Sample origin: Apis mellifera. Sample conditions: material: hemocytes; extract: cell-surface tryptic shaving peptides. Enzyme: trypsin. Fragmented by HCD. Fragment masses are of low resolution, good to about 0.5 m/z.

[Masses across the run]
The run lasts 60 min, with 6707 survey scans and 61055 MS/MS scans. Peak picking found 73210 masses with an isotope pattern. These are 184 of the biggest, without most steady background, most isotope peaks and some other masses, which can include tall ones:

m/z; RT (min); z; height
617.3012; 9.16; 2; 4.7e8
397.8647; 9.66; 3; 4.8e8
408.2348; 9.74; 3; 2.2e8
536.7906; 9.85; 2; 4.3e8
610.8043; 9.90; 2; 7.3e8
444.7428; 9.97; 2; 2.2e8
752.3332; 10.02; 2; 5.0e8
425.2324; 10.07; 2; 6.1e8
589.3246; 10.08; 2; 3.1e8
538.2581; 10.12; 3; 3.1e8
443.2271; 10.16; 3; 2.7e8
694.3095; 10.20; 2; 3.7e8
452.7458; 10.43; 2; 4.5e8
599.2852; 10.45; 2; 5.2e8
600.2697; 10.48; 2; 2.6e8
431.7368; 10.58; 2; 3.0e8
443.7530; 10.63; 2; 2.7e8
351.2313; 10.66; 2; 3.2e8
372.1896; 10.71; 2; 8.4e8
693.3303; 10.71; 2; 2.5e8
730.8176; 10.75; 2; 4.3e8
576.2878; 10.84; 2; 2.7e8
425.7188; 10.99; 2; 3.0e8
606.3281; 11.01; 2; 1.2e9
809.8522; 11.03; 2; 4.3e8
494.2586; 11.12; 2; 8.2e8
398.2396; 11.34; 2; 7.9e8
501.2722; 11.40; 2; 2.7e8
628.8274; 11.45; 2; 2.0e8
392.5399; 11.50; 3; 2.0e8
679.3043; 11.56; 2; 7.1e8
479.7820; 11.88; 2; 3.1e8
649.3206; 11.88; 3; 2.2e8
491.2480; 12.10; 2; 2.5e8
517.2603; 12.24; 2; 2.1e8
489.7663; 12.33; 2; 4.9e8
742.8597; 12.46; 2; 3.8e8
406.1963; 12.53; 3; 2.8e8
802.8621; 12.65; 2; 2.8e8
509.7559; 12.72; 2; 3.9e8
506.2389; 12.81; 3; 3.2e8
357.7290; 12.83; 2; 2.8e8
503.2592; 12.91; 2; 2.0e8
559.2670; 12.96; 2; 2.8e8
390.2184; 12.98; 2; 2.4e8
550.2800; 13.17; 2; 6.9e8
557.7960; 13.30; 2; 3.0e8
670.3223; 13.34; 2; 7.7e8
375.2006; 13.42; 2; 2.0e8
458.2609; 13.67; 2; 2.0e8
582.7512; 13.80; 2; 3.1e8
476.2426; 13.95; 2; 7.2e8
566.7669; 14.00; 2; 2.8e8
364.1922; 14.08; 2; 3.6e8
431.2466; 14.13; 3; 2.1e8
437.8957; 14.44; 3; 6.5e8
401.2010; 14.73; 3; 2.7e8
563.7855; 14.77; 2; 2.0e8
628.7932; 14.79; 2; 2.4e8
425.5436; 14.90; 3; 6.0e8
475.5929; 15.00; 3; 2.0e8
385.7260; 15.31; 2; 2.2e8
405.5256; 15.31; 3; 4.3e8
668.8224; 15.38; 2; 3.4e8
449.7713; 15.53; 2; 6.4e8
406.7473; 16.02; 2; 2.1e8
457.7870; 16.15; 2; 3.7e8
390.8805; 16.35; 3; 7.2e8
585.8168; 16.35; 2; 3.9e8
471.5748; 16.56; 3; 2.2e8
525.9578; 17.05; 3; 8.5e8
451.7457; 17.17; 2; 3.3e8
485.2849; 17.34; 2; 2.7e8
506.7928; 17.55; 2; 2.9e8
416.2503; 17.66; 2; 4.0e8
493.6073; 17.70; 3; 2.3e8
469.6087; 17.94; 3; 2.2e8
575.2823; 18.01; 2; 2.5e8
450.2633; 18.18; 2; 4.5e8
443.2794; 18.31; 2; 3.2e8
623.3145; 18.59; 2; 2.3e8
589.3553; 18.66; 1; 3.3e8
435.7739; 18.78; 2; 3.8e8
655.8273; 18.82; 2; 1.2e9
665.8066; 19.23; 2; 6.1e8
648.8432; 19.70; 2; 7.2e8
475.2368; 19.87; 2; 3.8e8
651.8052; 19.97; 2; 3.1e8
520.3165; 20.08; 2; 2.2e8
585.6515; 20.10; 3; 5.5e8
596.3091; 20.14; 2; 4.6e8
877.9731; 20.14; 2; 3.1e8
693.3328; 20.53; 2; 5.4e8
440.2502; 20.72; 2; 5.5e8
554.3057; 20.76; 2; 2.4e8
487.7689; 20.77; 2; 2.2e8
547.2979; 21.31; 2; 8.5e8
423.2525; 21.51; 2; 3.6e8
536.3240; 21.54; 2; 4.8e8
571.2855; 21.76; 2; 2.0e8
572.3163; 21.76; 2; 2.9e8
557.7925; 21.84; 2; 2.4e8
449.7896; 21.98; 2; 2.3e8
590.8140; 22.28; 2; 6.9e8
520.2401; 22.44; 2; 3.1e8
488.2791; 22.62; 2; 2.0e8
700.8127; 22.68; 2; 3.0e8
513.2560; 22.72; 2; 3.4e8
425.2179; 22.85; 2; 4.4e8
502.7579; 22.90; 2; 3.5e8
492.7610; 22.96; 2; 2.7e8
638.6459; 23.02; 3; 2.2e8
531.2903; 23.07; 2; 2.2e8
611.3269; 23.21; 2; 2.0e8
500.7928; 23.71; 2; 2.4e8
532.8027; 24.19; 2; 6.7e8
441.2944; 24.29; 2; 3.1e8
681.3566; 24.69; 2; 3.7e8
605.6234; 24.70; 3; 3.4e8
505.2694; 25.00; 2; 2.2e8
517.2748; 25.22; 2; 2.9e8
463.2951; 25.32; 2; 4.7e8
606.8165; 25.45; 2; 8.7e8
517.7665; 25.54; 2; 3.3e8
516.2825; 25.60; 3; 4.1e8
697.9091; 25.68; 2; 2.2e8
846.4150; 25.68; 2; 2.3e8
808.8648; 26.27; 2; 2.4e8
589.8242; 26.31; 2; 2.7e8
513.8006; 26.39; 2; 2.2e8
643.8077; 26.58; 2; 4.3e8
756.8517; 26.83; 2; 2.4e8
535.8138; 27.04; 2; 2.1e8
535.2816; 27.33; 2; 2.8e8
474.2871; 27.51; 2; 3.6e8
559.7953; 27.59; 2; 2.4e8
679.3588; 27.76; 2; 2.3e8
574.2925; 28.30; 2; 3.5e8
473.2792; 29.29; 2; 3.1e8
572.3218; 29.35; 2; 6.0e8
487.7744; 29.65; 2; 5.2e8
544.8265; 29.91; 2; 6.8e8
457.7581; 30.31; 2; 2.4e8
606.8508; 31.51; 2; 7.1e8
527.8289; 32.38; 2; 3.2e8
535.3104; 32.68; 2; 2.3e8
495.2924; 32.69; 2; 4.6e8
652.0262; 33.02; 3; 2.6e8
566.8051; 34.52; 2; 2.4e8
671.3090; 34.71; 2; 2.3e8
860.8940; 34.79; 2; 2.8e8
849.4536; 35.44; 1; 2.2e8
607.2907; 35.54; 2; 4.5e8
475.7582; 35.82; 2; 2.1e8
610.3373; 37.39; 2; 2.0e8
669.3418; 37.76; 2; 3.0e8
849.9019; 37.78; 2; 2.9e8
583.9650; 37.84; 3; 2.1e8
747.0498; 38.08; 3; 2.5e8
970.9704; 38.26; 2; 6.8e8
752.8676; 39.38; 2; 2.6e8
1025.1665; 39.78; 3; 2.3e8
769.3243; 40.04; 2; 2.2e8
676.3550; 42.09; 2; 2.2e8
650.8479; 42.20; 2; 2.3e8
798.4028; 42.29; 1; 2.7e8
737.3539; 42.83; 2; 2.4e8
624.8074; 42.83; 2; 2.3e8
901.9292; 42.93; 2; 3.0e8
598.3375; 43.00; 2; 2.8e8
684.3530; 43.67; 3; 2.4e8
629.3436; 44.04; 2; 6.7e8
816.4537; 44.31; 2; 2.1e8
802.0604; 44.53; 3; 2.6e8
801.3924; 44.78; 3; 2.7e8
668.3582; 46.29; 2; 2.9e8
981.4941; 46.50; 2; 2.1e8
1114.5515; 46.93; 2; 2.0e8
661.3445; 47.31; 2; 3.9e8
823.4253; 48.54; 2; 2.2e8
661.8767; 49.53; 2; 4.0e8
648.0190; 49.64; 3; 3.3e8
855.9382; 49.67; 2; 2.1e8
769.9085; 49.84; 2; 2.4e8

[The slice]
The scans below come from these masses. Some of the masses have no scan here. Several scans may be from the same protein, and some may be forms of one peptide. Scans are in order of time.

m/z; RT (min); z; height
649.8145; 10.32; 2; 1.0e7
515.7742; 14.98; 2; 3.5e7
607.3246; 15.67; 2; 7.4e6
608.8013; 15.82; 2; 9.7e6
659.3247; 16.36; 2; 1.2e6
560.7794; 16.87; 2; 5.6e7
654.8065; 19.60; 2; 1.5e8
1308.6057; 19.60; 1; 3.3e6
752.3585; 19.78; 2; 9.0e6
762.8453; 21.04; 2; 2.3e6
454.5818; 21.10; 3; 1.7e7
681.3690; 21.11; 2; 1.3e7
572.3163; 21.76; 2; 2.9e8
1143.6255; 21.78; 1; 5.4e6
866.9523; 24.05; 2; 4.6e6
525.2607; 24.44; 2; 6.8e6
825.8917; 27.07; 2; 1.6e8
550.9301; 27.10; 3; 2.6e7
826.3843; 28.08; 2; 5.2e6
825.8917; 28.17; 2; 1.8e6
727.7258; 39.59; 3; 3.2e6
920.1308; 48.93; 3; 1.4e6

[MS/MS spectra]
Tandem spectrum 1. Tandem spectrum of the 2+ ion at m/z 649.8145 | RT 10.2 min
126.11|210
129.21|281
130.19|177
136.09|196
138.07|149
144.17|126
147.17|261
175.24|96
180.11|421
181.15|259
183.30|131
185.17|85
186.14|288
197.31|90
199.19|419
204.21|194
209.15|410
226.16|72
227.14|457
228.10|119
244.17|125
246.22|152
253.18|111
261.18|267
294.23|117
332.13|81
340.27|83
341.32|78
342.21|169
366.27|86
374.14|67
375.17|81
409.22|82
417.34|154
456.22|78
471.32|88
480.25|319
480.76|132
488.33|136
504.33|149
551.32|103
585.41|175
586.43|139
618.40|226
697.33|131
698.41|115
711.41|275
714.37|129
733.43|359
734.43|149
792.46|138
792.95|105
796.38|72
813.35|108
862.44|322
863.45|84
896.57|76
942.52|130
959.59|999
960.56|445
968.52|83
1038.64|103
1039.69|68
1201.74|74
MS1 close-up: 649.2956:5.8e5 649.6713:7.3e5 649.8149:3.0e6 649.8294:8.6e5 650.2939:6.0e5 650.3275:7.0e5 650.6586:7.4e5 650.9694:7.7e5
Plausible peptides:
1. EPIPEDNSGNVK	very high, 99%
Source protein: Protein disulfide-isomerase (LOC409911, A0A7M7TFL1)
Peak labels:
129.21  y1-H2O
147.17  y1
199.19  a2
209.15  b2-H2O
227.14  b2
246.22  y2
340.27  b3
342.21  y3-H2O
409.22  a4
417.34  y4
480.25  y9(2+)
504.33  y5
585.41  y11(2+)
618.40  y6
733.43  y7
734.43  y7 M+1
862.44  y8
863.45  y8 M+1
942.52  y9-NH3
959.59  y9
960.56  y9 M+1

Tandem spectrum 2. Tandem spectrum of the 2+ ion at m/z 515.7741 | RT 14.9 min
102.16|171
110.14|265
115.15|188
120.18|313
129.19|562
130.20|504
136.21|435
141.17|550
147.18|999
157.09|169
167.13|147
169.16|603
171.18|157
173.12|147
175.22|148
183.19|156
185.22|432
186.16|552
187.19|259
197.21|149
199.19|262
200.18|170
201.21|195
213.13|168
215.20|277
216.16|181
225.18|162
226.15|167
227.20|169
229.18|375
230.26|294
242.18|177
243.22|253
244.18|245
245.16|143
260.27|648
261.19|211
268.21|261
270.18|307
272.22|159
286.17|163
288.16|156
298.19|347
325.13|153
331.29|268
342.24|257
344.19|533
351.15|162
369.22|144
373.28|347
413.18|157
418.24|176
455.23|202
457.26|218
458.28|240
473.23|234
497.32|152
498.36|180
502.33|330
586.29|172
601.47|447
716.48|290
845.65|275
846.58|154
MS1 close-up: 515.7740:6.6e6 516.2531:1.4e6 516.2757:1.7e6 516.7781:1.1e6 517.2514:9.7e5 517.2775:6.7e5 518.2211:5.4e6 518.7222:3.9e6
Plausible peptides:
1. ANEDVEIIK	very high, 99%
Source protein: Protein disulfide-isomerase (LOC409911, A0A7M7TFL1)
Peak labels:
129.19  y1-H2O
147.18  y1
169.16  b2-NH3
186.16  b2
260.27  y2
298.19  b3-NH3
373.28  y3
413.18  b4-NH3
502.33  y4
601.47  y5
716.48  y6
845.65  y7
846.58  y7 M+1

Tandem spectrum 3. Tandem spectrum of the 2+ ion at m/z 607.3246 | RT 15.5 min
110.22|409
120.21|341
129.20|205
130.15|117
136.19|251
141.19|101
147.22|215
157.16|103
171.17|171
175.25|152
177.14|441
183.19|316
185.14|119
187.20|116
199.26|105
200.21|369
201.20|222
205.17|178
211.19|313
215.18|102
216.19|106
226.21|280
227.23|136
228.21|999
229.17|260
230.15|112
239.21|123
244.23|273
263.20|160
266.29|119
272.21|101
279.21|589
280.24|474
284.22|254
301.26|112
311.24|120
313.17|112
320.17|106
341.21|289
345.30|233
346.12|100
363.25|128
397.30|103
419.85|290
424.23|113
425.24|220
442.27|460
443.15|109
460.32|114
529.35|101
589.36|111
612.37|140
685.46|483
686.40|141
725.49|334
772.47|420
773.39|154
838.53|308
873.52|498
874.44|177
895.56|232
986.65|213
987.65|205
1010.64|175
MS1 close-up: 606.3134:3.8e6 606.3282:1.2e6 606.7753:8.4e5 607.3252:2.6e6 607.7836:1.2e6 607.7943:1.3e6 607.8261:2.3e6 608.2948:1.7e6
Plausible peptides:
1. INLTSPQDTPK	very high, 99%
Source protein: Nucleoporin NUP35 (LOC412835, A0A7M7MM69)
Peak labels:
129.20  y1-H2O
147.22  y1
200.21  a2
211.19  b2-NH3
226.21  y2-H2O
228.21  b2
244.23  y2
341.21  b3
345.30  y3
424.23  b4-H2O
425.24  b4-NH3
442.27  b4
443.15  b4 M+1
460.32  y4
529.35  b5
685.46  y6
686.40  y6 M+1
772.47  y7
773.39  y7 M+1
873.52  y8
874.44  y8 M+1
986.65  y9

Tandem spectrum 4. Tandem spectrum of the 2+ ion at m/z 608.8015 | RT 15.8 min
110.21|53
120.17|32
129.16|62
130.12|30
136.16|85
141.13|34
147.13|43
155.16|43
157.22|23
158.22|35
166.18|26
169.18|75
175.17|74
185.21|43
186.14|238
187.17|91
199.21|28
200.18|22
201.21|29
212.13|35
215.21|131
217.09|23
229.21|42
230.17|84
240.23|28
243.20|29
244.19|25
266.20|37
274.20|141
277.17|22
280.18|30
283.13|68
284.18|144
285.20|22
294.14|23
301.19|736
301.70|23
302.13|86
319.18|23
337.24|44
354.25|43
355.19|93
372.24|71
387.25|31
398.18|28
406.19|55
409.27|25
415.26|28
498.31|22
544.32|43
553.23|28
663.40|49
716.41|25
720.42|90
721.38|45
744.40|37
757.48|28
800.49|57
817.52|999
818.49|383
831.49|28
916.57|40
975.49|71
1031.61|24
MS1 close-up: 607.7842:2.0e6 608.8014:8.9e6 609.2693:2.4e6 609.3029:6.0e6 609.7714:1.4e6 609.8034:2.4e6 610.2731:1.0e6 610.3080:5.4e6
Plausible peptides:
1. ANDVPGPYEVR	very high, 99%
Source protein: Protein disulfide-isomerase (LOC409911, A0A7M7TFL1)
Peak labels:
136.16  imm. Y
157.22  y1-H2O
169.18  b2-NH3
175.17  y1
186.14  b2
274.20  y2
283.13  b3-H2O
284.18  b3-NH3
301.19  b3
372.24  a4
409.27  y7(2+)
663.40  y5
720.42  y6
721.38  y6 M+1
800.49  y7-NH3
817.52  y7
818.49  y7 M+1
916.57  y8
1031.61  y9

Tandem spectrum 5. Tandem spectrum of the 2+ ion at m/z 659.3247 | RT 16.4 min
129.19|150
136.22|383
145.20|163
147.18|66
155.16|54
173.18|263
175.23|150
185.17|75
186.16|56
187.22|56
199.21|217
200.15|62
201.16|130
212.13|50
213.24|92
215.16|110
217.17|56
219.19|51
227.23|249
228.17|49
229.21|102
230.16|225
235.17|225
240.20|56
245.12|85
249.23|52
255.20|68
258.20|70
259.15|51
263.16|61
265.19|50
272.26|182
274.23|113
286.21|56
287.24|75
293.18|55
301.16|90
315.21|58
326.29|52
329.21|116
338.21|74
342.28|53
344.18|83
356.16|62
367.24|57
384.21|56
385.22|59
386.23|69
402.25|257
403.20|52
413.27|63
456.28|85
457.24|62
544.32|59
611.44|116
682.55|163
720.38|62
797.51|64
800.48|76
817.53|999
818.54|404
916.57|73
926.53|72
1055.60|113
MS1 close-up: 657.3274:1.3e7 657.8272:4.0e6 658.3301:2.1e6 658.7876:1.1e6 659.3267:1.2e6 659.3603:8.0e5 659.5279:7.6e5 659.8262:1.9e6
Compared with scan 4, the neutral mass is about 101.05 Da heavier. The peaks in common include that scan's y1, y2, y6, y7 and y8. Shifted by that mass: that scan's b2 to 287.24 (b3 here), b3 to 402.25 (b4 here).
Plausible peptides:
1. TANDVPGPYEVR	very high, 99%
Source protein: Protein disulfide-isomerase (LOC409911, A0A7M7TFL1)
Peak labels:
136.22  imm. Y
145.20  a2
155.16  b2-H2O
173.18  b2
175.23  y1
274.23  y2
287.24  b3
384.21  b4-H2O
385.22  b4-NH3
386.23  y3-NH3
402.25  b4
720.38  y6
800.48  y7-NH3
817.53  y7
818.54  y7 M+1
916.57  y8

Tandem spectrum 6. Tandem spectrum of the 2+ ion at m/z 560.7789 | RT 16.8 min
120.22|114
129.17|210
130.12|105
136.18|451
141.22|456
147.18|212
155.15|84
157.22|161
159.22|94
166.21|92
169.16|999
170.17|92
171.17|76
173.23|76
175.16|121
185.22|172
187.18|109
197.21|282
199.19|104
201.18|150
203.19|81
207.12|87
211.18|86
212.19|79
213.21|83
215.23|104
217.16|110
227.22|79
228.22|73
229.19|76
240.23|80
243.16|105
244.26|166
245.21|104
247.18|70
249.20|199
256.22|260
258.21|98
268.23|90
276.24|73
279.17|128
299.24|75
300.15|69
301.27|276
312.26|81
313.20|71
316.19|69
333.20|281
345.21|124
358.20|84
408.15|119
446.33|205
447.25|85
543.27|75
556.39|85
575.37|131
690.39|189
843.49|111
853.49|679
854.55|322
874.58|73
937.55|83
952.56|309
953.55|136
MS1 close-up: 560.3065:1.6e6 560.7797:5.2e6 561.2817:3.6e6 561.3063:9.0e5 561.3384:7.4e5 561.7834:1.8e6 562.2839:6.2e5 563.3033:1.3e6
Plausible peptides:
1. APVYDELGEK	very high, 99%
Source protein: Protein disulfide-isomerase (LOC409911, A0A7M7TFL1)
Peak labels:
129.17  y1-H2O
136.18  imm. Y
141.22  a2
147.18  y1
169.16  b2
240.23  a3
258.21  y2-H2O
268.23  b3
276.24  y2
316.19  y3-NH3
333.20  y3
446.33  y4
447.25  y4 M+1
575.37  y5
690.39  y6
853.49  y7
854.55  y7 M+1
952.56  y8
953.55  y8 M+1

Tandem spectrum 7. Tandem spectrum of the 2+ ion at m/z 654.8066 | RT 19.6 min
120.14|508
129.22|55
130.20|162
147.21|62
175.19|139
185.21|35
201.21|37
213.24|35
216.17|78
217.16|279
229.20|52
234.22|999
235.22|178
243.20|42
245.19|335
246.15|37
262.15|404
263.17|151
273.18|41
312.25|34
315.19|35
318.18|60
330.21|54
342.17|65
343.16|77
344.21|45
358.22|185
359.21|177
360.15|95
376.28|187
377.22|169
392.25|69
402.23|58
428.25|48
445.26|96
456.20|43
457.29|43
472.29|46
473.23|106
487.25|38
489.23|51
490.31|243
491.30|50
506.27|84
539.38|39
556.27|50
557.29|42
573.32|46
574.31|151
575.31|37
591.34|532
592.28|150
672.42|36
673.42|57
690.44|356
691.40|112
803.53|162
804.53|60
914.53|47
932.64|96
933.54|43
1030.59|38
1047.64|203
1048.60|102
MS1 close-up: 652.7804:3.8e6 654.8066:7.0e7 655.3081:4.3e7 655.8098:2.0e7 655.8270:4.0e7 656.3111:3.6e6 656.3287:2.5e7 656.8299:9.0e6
Plausible peptides:
1. NFDELVTNNDK	very high, 99%
Source protein: Protein disulfide-isomerase (LOC409911, A0A7M7TFL1)
Peak labels:
120.14  imm. F
129.22  y1-H2O
130.20  y1-NH3
147.21  y1
234.22  a2
245.19  b2-NH3
262.15  y2 or b2
358.22  y3-H2O
376.28  y3
377.22  b3
472.29  y4-H2O
473.23  y4-NH3
489.23  b4-NH3
490.31  y4
491.30  y4 M+1
506.27  b4
573.32  y5-H2O
574.31  y5-NH3
575.31  y5-NH3 M+1
591.34  y5
592.28  y5 M+1
672.42  y6-H2O
673.42  y6-NH3
690.44  y6
691.40  y6 M+1
803.53  y7
804.53  y7 M+1
914.53  y8-H2O
932.64  y8
933.54  b8
1047.64  y9 or b9

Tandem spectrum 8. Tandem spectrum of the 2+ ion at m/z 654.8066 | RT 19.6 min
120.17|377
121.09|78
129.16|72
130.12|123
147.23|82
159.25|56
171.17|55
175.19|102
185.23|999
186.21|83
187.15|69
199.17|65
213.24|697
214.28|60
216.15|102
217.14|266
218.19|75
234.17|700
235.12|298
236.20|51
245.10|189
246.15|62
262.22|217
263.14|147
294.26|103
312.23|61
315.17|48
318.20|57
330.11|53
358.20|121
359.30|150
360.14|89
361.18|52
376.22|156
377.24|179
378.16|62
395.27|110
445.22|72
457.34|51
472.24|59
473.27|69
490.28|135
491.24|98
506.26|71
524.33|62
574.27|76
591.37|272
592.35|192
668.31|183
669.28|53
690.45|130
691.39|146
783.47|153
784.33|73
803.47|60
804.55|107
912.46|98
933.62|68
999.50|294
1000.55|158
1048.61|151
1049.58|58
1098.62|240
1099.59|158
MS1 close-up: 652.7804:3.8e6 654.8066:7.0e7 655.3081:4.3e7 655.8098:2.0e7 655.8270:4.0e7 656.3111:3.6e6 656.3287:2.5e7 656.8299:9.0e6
Same precursor as scan 7 and at about the same time. The peaks in common include scan 7's b4, b8, y1, y3, y4, y5, y6 and y7.
Plausible peptides:
1. NFDELVTNNDK	very high, 99%
Source protein: Protein disulfide-isomerase (LOC409911, A0A7M7TFL1)
Peak labels:
120.17  imm. F
129.16  y1-H2O
130.12  y1-NH3
147.23  y1
234.17  a2
245.10  b2-NH3 or y2-NH3
262.22  y2 or b2
358.20  y3-H2O
359.30  b3-H2O or y3-NH3
376.22  y3
377.24  b3
378.16  b3 M+1
472.24  y4-H2O
473.27  y4-NH3
490.28  y4
506.26  b4
524.33  y9(2+)
574.27  y5-NH3
591.37  y5
690.45  y6
803.47  y7
933.62  b8

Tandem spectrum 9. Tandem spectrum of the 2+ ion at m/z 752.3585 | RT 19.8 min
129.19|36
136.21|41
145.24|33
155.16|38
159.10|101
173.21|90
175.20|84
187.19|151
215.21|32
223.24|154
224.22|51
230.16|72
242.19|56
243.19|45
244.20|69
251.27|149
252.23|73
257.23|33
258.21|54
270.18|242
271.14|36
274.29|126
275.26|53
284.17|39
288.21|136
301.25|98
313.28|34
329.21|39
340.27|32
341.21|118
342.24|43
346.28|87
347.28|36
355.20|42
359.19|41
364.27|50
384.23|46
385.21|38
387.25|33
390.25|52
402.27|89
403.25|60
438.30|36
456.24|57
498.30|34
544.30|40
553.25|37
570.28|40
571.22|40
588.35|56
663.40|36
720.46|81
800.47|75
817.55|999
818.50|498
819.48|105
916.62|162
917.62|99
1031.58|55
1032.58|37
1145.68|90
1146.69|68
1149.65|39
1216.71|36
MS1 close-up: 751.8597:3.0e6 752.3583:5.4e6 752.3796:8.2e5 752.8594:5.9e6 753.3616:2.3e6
Compared with scan 5, this peptide measures about 186.07 Da heavier. Shared peaks include scan 5's y1, y2, y6, y7 and y8. Shifted by that mass: scan 5's b2 to 359.19 (b4 here), b4 to 588.35 (b6 here).
Plausible peptides:
1. DATANDVPGPYEVR	very high, 99%
Source protein: Protein disulfide-isomerase (LOC409911, A0A7M7TFL1)
Peak labels:
136.21  imm. Y
159.10  a2
175.20  y1
187.19  b2
257.23  y2-NH3
270.18  b3-H2O
274.29  y2
288.21  b3
341.21  b4-H2O
359.19  b4
456.24  b5-NH3
570.28  b6-H2O
588.35  b6
663.40  y5
720.46  y6
800.47  y7-NH3
817.55  y7
818.50  y7 M+1
916.62  y8
917.62  y8 M+1
1031.58  y9
1032.58  y9 M+1
1145.68  y10
1146.69  y10 M+1
1216.71  y11

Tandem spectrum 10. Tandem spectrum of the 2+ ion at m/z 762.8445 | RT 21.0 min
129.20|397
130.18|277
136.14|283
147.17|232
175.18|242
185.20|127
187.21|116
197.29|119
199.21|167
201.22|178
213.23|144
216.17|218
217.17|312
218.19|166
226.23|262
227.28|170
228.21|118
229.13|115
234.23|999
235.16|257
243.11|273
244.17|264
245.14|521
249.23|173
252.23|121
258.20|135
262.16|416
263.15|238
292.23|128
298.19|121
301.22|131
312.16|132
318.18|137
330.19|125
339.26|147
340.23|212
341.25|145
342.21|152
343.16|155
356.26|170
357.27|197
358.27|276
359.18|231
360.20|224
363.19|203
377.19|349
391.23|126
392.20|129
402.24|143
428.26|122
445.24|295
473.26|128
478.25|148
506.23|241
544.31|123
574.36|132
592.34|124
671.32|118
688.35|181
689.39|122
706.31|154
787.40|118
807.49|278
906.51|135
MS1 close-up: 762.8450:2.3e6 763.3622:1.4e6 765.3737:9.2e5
Against scan 7, the neutral mass is about 216.08 Da heavier. The peaks in common include that scan's b3 and b4. Moved by the same mass: that scan's y1 to 363.19 (y3 here), y3 to 592.34 (y5 here), y4 to 706.31 (y6 here), y5 to 807.49 (y7 here), y6 to 906.51 (y8 here).
Plausible peptides:
1. NFDELVTNNDKDT	very high, 99%
Source protein: Protein disulfide-isomerase (LOC409911, A0A7M7TFL1)
Peak labels:
217.17  y2-H2O
234.23  a2
235.16  y2
245.14  b2-NH3
262.16  b2
363.19  y3
377.19  b3
478.25  y4
506.23  b4
592.34  y5
688.35  y6-H2O
706.31  y6
807.49  y7
906.51  y8

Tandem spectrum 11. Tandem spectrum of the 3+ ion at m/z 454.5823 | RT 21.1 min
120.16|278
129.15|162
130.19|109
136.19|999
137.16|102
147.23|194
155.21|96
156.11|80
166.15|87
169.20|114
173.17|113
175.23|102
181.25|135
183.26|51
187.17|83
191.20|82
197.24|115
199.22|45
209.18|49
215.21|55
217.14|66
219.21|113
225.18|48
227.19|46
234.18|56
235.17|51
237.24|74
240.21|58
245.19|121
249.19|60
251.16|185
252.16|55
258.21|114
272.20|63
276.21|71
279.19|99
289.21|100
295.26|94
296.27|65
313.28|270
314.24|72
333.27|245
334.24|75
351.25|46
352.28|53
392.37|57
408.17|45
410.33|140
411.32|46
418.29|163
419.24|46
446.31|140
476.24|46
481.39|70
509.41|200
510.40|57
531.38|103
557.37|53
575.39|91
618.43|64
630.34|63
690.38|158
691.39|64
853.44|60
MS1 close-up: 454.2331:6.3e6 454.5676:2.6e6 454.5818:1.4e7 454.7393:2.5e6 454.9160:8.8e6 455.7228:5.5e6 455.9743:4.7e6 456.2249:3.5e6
Relative to scan 6, this peptide measures about 241.18 Da heavier. Shared peaks include scan 6's y1, y2, y3, y4, y5, y6 and y7. Shifted by that mass: that scan's b2 to 410.33 (b4 here), b3 to 509.41 (b5 here).
Plausible peptides:
1. KLAPVYDELGEK	very high, 99%
Source protein: Protein disulfide-isomerase (LOC409911, A0A7M7TFL1)
Peak labels:
129.15  y1-H2O
136.19  imm. Y
147.23  y1
225.18  b2-NH3
258.21  y2-H2O
276.21  y2
295.26  b3-H2O
313.28  b3
333.27  y3
392.37  b4-H2O
410.33  b4
411.32  b4 M+1
418.29  y7-H2O(2+)
446.31  y4
481.39  a5
509.41  b5
510.40  b5 M+1
557.37  y5-H2O
575.39  y5
690.38  y6
691.39  y6 M+1
853.44  y7

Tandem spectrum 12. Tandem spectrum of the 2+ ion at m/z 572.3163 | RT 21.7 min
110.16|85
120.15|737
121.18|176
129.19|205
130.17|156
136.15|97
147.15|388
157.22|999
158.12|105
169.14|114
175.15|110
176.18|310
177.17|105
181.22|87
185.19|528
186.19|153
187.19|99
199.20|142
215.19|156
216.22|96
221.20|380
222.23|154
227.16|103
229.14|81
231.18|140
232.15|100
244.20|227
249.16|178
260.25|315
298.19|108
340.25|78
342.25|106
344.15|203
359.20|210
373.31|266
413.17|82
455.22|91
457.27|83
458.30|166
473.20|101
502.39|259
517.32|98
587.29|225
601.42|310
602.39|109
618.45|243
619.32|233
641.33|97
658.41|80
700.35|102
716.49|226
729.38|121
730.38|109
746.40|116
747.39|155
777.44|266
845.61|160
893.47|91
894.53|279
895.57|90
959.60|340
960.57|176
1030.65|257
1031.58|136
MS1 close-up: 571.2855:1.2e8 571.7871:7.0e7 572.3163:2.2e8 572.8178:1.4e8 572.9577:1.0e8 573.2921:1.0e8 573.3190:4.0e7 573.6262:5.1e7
Compared with scan 2, the neutral mass is about 113.08 Da heavier. Recurring here: scan 2's y1, y2, y3, y4, y5, y6 and y7.
Plausible peptides:
1. LANEDVEIIK	very high, 99%
Source protein: Protein disulfide-isomerase (LOC409911, A0A7M7TFL1)
Peak labels:
129.19  y1-H2O
147.15  y1
157.22  a2
185.19  b2
260.25  y2
373.31  y3
502.39  y4
601.42  y5
602.39  y5 M+1
716.49  y6
845.61  y7
959.60  y8
960.57  y8 M+1
1030.65  y9
1031.58  y9 M+1

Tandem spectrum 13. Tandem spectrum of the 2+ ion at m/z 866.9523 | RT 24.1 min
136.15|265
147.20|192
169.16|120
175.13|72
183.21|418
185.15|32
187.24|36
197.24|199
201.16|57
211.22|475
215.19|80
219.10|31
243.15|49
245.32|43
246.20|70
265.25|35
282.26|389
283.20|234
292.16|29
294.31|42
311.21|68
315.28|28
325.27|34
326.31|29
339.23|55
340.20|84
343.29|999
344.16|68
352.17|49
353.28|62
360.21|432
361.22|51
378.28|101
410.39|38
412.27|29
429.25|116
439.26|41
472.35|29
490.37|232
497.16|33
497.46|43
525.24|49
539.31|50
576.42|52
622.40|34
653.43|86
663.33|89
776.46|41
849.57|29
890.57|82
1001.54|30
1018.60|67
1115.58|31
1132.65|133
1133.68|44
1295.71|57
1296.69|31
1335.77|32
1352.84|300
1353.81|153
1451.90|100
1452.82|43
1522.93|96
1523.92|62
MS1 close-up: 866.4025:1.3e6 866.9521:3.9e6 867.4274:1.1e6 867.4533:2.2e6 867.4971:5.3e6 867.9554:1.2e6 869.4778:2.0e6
Plausible peptides:
1. PLAVGYNQNLSSQSVR	very high, 99%
Source protein: Nucleoporin NUP35 (LOC412835, A0A7M7MM69)
Peak labels:
136.15  imm. Y
175.13  y1
183.21  a2
211.22  b2
282.26  b3
343.29  y3-H2O
353.28  a4
410.39  a5
472.35  y4-NH3
576.42  y5
663.33  y6
776.46  y7
890.57  y8
1001.54  y9-NH3
1018.60  y9
1115.58  y10-NH3
1132.65  y10
1133.68  y10 M+1
1295.71  y11
1296.69  y11 M+1
1335.77  y12-NH3
1352.84  y12
1353.81  y12 M+1
1451.90  y13
1452.82  y13 M+1
1522.93  y14
1523.92  y14 M+1

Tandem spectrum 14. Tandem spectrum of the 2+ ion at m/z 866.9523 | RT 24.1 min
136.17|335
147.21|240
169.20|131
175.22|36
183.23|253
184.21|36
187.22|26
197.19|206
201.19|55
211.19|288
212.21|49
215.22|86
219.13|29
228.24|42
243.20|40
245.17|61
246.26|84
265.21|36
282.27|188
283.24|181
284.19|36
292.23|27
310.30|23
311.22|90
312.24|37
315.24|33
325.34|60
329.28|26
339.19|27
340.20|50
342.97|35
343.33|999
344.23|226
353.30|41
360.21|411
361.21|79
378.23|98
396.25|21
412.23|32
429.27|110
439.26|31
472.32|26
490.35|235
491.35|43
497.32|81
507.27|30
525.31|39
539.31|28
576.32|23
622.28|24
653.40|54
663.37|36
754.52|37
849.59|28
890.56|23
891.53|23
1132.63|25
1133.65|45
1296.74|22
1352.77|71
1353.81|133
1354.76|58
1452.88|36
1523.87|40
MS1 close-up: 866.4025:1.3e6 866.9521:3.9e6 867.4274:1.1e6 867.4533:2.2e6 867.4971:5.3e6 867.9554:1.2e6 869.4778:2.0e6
Same precursor as scan 13 and at about the same time. The peaks in common include scan 13's b2, b3, y1, y5, y6, y8, y10 and y12.
Plausible peptides:
1. PLAVGYNQNLSSQSVR	very high, 99%
Source protein: Nucleoporin NUP35 (LOC412835, A0A7M7MM69)
Peak labels:
136.17  imm. Y
175.22  y1
183.23  a2
211.19  b2
282.27  b3
343.33  y3-H2O
353.30  a4
472.32  y4-NH3
576.32  y5
663.37  y6
890.56  y8
1132.63  y10
1352.77  y12

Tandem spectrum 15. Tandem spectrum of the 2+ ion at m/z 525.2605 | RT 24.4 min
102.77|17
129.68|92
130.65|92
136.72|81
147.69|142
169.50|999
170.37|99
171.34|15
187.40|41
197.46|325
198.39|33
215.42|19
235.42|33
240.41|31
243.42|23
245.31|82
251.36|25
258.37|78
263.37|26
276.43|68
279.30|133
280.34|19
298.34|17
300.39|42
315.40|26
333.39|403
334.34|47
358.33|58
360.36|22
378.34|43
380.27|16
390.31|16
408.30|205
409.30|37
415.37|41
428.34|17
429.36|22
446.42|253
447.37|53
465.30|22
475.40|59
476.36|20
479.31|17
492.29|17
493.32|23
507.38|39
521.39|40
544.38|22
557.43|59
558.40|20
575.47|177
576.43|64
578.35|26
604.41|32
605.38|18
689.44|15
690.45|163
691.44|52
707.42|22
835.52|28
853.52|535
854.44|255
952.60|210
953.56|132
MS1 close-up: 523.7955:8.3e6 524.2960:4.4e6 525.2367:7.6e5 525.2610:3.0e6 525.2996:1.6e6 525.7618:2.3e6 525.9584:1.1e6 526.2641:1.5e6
Against scan 6, the neutral mass is about 71.04 Da lighter. The peaks in common include that scan's y2, y3, y4, y5, y6, y7 and y8. Moved by the same mass: that scan's b3 to 197.46 (b2 here).
Plausible peptides:
1. PVYDELGEK	very high, 99%
Source protein: Protein disulfide-isomerase (LOC409911, A0A7M7TFL1)
Peak labels:
197.46  b2
258.37  y2-H2O
276.43  y2
279.30  y5-H2O(2+)
315.40  y3-H2O
333.39  y3
360.36  b3
429.36  y4-NH3
446.42  y4
475.40  b4
476.36  b4 M+1
557.43  y5-H2O
575.47  y5
604.41  b5
690.45  y6
691.44  y6 M+1
835.52  y7-H2O
853.52  y7
854.44  y7 M+1
952.60  y8
953.56  y8 M+1

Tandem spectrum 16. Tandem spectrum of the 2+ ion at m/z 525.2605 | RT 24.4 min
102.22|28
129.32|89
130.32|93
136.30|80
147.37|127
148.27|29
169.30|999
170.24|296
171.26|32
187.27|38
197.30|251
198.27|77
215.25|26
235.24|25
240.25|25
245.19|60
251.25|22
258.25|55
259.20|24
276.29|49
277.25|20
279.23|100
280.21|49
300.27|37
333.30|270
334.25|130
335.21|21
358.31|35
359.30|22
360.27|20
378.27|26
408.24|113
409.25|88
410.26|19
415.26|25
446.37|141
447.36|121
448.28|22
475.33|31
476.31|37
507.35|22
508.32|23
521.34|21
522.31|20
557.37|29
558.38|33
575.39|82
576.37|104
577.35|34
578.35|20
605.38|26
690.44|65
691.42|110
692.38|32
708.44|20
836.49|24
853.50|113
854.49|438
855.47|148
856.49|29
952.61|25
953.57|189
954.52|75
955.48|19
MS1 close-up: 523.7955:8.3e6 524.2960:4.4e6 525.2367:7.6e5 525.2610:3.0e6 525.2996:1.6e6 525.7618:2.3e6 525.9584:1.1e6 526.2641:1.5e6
Same precursor as scan 15 and at about the same time. Recurring here: that scan's b4, y2, y3, y4, y5, y6, y7 and y8.
Plausible peptides:
1. PVYDELGEK	very high, 99%
Source protein: Protein disulfide-isomerase (LOC409911, A0A7M7TFL1)
Peak labels:
136.30  imm. Y
147.37  y1
169.30  a2
197.30  b2
258.25  y2-H2O
276.29  y2
279.23  y5-H2O(2+)
333.30  y3
360.27  b3
446.37  y4
475.33  b4
557.37  y5-H2O
558.38  y5-NH3
575.39  y5
576.37  a5
690.44  y6
836.49  y7-NH3
853.50  y7
952.61  y8

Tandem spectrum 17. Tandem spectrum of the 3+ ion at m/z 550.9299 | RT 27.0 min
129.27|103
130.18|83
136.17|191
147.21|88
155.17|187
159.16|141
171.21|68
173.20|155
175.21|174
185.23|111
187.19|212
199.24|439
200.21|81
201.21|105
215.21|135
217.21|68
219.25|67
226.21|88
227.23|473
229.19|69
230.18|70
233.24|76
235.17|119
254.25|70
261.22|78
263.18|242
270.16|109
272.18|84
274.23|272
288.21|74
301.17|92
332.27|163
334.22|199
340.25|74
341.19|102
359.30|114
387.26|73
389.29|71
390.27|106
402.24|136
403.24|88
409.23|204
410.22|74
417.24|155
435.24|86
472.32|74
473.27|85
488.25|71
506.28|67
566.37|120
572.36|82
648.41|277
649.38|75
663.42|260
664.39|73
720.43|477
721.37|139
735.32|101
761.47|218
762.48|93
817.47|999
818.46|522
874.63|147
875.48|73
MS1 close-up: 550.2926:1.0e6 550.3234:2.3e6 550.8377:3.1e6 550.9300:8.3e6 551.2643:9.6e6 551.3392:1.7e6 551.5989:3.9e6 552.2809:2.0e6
Against scan 9, this peptide measures about 147.07 Da heavier. Recurring here: that scan's y1, y2, y5, y6 and y7. Shifted by that mass: scan 9's b2 to 334.22 (b3 here), b3 to 435.24 (b4 here), b4 to 506.28 (b5 here), b6 to 735.32 (b7 here).
Plausible peptides:
1. FDATANDVPGPYEVR	very high, 99%
Source protein: Protein disulfide-isomerase (LOC409911, A0A7M7TFL1)
Peak labels:
136.17  imm. Y
175.21  y1
235.17  a2
263.18  b2
274.23  y2
332.27  y5(2+)
334.22  b3
359.30  b7-H2O(2+)
417.24  b4-H2O
435.24  b4
488.25  b5-H2O
506.28  b5
566.37  y4
663.42  y5
664.39  y5 M+1
720.43  y6
721.37  y6 M+1
735.32  b7
817.47  y7
818.46  y7 M+1

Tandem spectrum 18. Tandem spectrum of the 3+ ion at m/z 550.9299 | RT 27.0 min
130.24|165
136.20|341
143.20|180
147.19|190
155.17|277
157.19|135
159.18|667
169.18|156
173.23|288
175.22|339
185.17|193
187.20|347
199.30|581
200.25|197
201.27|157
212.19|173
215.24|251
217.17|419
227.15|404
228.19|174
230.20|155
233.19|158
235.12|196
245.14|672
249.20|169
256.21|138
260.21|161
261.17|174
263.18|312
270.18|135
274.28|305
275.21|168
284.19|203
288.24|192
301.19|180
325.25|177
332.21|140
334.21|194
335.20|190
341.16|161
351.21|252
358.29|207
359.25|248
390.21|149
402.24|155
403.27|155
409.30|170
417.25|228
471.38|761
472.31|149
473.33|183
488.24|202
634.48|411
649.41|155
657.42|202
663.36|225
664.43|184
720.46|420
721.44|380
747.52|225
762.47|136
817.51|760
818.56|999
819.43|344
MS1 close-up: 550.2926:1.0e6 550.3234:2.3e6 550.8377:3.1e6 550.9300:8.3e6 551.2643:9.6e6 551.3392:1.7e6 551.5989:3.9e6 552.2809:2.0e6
The same precursor as scan 17 and at about the same time. Shared peaks include scan 17's b2, b3, y1, y2, y5, y5(2+), y6 and y7.
Plausible peptides:
1. FDATANDVPGPYEVR	very high, 99%
Source protein: Protein disulfide-isomerase (LOC409911, A0A7M7TFL1)
Peak labels:
136.20  imm. Y
157.19  y1-H2O
175.22  y1
245.14  b2-H2O
256.21  y2-H2O
263.18  b2
274.28  y2
332.21  y5(2+)
334.21  b3
403.27  y3
417.25  b4-H2O
663.36  y5
720.46  y6
817.51  y7

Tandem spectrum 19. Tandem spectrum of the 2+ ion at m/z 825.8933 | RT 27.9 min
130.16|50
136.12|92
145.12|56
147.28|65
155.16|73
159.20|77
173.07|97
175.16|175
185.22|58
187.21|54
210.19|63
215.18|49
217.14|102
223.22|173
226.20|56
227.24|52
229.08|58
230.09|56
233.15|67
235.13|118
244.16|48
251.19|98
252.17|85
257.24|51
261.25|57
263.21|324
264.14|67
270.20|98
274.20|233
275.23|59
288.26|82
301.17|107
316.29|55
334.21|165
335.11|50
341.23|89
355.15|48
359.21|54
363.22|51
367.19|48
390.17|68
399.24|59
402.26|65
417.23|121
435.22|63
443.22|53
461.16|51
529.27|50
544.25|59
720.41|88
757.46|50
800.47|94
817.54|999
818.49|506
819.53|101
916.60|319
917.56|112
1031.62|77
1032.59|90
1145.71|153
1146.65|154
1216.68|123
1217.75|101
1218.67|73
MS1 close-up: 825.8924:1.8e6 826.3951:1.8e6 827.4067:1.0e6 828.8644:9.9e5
Same neutral mass as scan 17, in a different charge state. The peaks in common include scan 17's b2, b3, b4, y1, y2, y6 and y7.
Plausible peptides:
1. FDATANDVPGPYEVR	very high, 99%
Source protein: Protein disulfide-isomerase (LOC409911, A0A7M7TFL1)
Peak labels:
136.12  imm. Y
175.16  y1
235.13  a2
257.24  y2-NH3
263.21  b2
274.20  y2
316.29  b3-H2O
334.21  b3
417.23  b4-H2O
435.22  b4
720.41  y6
800.47  y7-NH3
817.54  y7
818.49  y7 M+1
916.60  y8
917.56  y8 M+1
1031.62  y9
1145.71  y10
1216.68  y11
1217.75  y11 M+1

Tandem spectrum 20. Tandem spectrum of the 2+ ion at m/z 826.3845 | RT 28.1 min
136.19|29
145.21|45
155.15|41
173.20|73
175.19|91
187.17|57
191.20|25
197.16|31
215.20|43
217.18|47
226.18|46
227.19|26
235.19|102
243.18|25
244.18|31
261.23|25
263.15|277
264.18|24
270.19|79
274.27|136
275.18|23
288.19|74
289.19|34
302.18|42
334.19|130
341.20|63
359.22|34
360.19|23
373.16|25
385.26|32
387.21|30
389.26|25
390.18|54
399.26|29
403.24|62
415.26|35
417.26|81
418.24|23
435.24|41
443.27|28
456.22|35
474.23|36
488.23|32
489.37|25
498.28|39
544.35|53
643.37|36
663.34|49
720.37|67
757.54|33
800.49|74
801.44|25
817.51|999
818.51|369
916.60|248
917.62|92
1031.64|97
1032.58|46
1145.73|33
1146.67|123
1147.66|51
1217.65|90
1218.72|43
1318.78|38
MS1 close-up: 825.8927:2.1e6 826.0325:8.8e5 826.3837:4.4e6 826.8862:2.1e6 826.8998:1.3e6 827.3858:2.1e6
Against scan 19, this peptide measures about 0.98 Da heavier. Recurring here: scan 19's b2, b3, b4, y1, y2, y6, y8 and y9.
Plausible peptides:
1. FDATAN(deam)DVPGPYEVR	high, 95%
Source protein: Protein disulfide-isomerase (LOC409911, A0A7M7TFL1)
Peak labels:
136.19  imm. Y
175.19  y1
235.19  a2
263.15  b2
274.27  y2
334.19  b3
385.26  y3-H2O
403.24  y3
417.26  b4-H2O
435.24  b4
488.23  b5-H2O
663.34  y5
720.37  y6
800.49  y7-NH3
801.44  y7-NH3 M+1
916.60  y8
917.62  y8 M+1
1031.64  y9
1032.58  y9 M+1
1146.67  y10
1147.66  y10 M+1
1217.65  y11
1218.72  y11 M+1
1318.78  y12

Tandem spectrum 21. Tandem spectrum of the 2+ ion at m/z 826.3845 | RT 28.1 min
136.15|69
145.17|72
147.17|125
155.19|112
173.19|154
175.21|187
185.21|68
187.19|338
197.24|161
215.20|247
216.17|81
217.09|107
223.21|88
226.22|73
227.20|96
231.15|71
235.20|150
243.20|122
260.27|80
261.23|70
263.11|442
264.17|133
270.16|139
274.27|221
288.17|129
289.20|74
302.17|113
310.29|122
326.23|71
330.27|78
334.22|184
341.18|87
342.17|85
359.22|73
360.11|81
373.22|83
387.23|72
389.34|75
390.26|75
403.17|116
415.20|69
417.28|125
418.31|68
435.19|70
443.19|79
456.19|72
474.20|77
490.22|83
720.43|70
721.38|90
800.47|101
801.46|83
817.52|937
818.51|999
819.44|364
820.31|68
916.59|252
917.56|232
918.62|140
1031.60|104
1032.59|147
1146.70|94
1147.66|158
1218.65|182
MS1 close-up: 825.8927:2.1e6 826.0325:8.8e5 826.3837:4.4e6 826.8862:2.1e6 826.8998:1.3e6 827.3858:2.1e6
Same precursor as scan 20 and at about the same time. Recurring here: scan 20's b4, y1, y2, y3, y6, y8, y9 and y10.
Plausible peptides:
1. FDATAN(deam)DVPGPYEVR	moderate, 80%
Source protein: Protein disulfide-isomerase (LOC409911, A0A7M7TFL1), if the peptide is right
Peak labels:
136.15  imm. Y
175.21  y1
235.20  a2
263.11  b2
274.27  y2
334.22  b3
403.17  y3
417.28  b4-H2O
435.19  b4
720.43  y6
800.47  y7-NH3
916.59  y8
1031.60  y9
1146.70  y10

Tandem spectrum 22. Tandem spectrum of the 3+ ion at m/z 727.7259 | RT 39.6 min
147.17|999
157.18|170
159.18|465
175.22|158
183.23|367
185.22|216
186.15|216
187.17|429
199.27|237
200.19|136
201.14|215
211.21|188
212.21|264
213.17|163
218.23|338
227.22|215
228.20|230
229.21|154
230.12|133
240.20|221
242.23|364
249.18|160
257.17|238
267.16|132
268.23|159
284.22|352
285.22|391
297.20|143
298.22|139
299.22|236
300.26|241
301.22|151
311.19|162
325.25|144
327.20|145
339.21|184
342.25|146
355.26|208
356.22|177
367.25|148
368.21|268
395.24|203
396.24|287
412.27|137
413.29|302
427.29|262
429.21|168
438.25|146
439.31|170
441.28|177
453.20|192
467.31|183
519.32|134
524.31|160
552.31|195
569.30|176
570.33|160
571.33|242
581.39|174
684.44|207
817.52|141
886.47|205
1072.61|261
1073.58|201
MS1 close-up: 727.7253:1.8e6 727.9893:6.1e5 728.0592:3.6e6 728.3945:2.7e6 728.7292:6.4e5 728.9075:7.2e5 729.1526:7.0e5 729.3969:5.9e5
Plausible peptides: no confident match

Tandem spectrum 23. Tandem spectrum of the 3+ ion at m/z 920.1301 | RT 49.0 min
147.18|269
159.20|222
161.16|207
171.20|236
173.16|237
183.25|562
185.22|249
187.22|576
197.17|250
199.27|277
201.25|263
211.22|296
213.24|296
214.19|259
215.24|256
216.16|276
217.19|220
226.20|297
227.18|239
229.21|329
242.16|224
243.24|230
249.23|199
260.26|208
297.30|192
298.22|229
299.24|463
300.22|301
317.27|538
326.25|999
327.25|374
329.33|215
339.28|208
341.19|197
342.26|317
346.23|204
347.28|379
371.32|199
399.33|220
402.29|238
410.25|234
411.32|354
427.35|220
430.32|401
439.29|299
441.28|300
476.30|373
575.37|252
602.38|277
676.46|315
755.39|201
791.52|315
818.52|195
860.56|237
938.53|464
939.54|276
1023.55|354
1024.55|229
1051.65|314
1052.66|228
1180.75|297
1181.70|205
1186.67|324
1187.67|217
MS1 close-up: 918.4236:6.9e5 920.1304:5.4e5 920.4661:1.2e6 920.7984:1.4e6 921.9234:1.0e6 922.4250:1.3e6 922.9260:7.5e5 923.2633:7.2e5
Plausible peptides:
1. TSQIVTESHSGGPPTVELFDTVESLK	high, 90%
Source protein: Nucleoporin NUP35 (LOC412835, A0A7M7MM69)
Peak labels:
147.18  y1
161.16  a2
171.20  b2-H2O
243.24  y2-NH3
260.26  y2
299.24  b3-H2O
317.27  b3
329.33  y3-H2O
347.28  y3
402.29  a4
430.32  b4
476.30  y4
575.37  y5
602.38  a6
676.46  y6
791.52  y7
818.52  a8
938.53  y8
939.54  y8 M+1
1051.65  y9
1052.66  y9 M+1
1180.75  y10
1181.70  y10 M+1

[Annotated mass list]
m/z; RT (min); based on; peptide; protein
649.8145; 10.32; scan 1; EPIPEDNSGNVK; Protein disulfide-isomerase (A0A7M7TFL1)
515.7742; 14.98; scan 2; ANEDVEIIK; Protein disulfide-isomerase (A0A7M7TFL1)
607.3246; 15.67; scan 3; INLTSPQDTPK; Nucleoporin NUP35 (A0A7M7MM69)
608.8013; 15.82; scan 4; ANDVPGPYEVR; Protein disulfide-isomerase (A0A7M7TFL1)
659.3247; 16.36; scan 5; TANDVPGPYEVR; Protein disulfide-isomerase (A0A7M7TFL1)
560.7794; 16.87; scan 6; APVYDELGEK; Protein disulfide-isomerase (A0A7M7TFL1)
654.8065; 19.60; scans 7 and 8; NFDELVTNNDK; Protein disulfide-isomerase (A0A7M7TFL1)
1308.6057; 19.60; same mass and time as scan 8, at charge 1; NFDELVTNNDK; Protein disulfide-isomerase (A0A7M7TFL1)
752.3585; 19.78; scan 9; DATANDVPGPYEVR; Protein disulfide-isomerase (A0A7M7TFL1)
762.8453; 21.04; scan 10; NFDELVTNNDKDT; Protein disulfide-isomerase (A0A7M7TFL1)
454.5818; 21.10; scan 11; KLAPVYDELGEK; Protein disulfide-isomerase (A0A7M7TFL1)
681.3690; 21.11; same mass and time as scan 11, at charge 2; KLAPVYDELGEK; Protein disulfide-isomerase (A0A7M7TFL1)
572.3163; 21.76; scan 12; LANEDVEIIK; Protein disulfide-isomerase (A0A7M7TFL1)
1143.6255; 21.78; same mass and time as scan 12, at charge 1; LANEDVEIIK; Protein disulfide-isomerase (A0A7M7TFL1)
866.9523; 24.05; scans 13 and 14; PLAVGYNQNLSSQSVR; Nucleoporin NUP35 (A0A7M7MM69)
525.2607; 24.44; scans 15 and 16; PVYDELGEK; Protein disulfide-isomerase (A0A7M7TFL1)
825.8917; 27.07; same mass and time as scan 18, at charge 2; FDATANDVPGPYEVR; Protein disulfide-isomerase (A0A7M7TFL1)
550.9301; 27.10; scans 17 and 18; FDATANDVPGPYEVR; Protein disulfide-isomerase (A0A7M7TFL1)
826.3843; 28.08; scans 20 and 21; FDATAN(deam)DVPGPYEVR; Protein disulfide-isomerase (A0A7M7TFL1)
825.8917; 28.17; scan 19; FDATANDVPGPYEVR; Protein disulfide-isomerase (A0A7M7TFL1)
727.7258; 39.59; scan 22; unknown; -
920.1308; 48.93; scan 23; TSQIVTESHSGGPPTVELFDTVESLK; Nucleoporin NUP35 (A0A7M7MM69)

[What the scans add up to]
- Scans 1, 2, 4, 5, 6, 7, 8, 9, 10, 11, 12, 15, 16, 17, 18, 19 and 20: 12 peptides of Protein disulfide-isomerase (LOC409911, A0A7M7TFL1). These scans cover residues 354-365, 371-383 and 397-433 of its 490 residues. Scan 21 may belong here too.
- Scans 3, 13, 14 and 23: 3 peptides of Nucleoporin NUP35 (LOC412835, A0A7M7MM69). These scans cover residues 352-362, 400-425 and 592-607 of its 630 residues.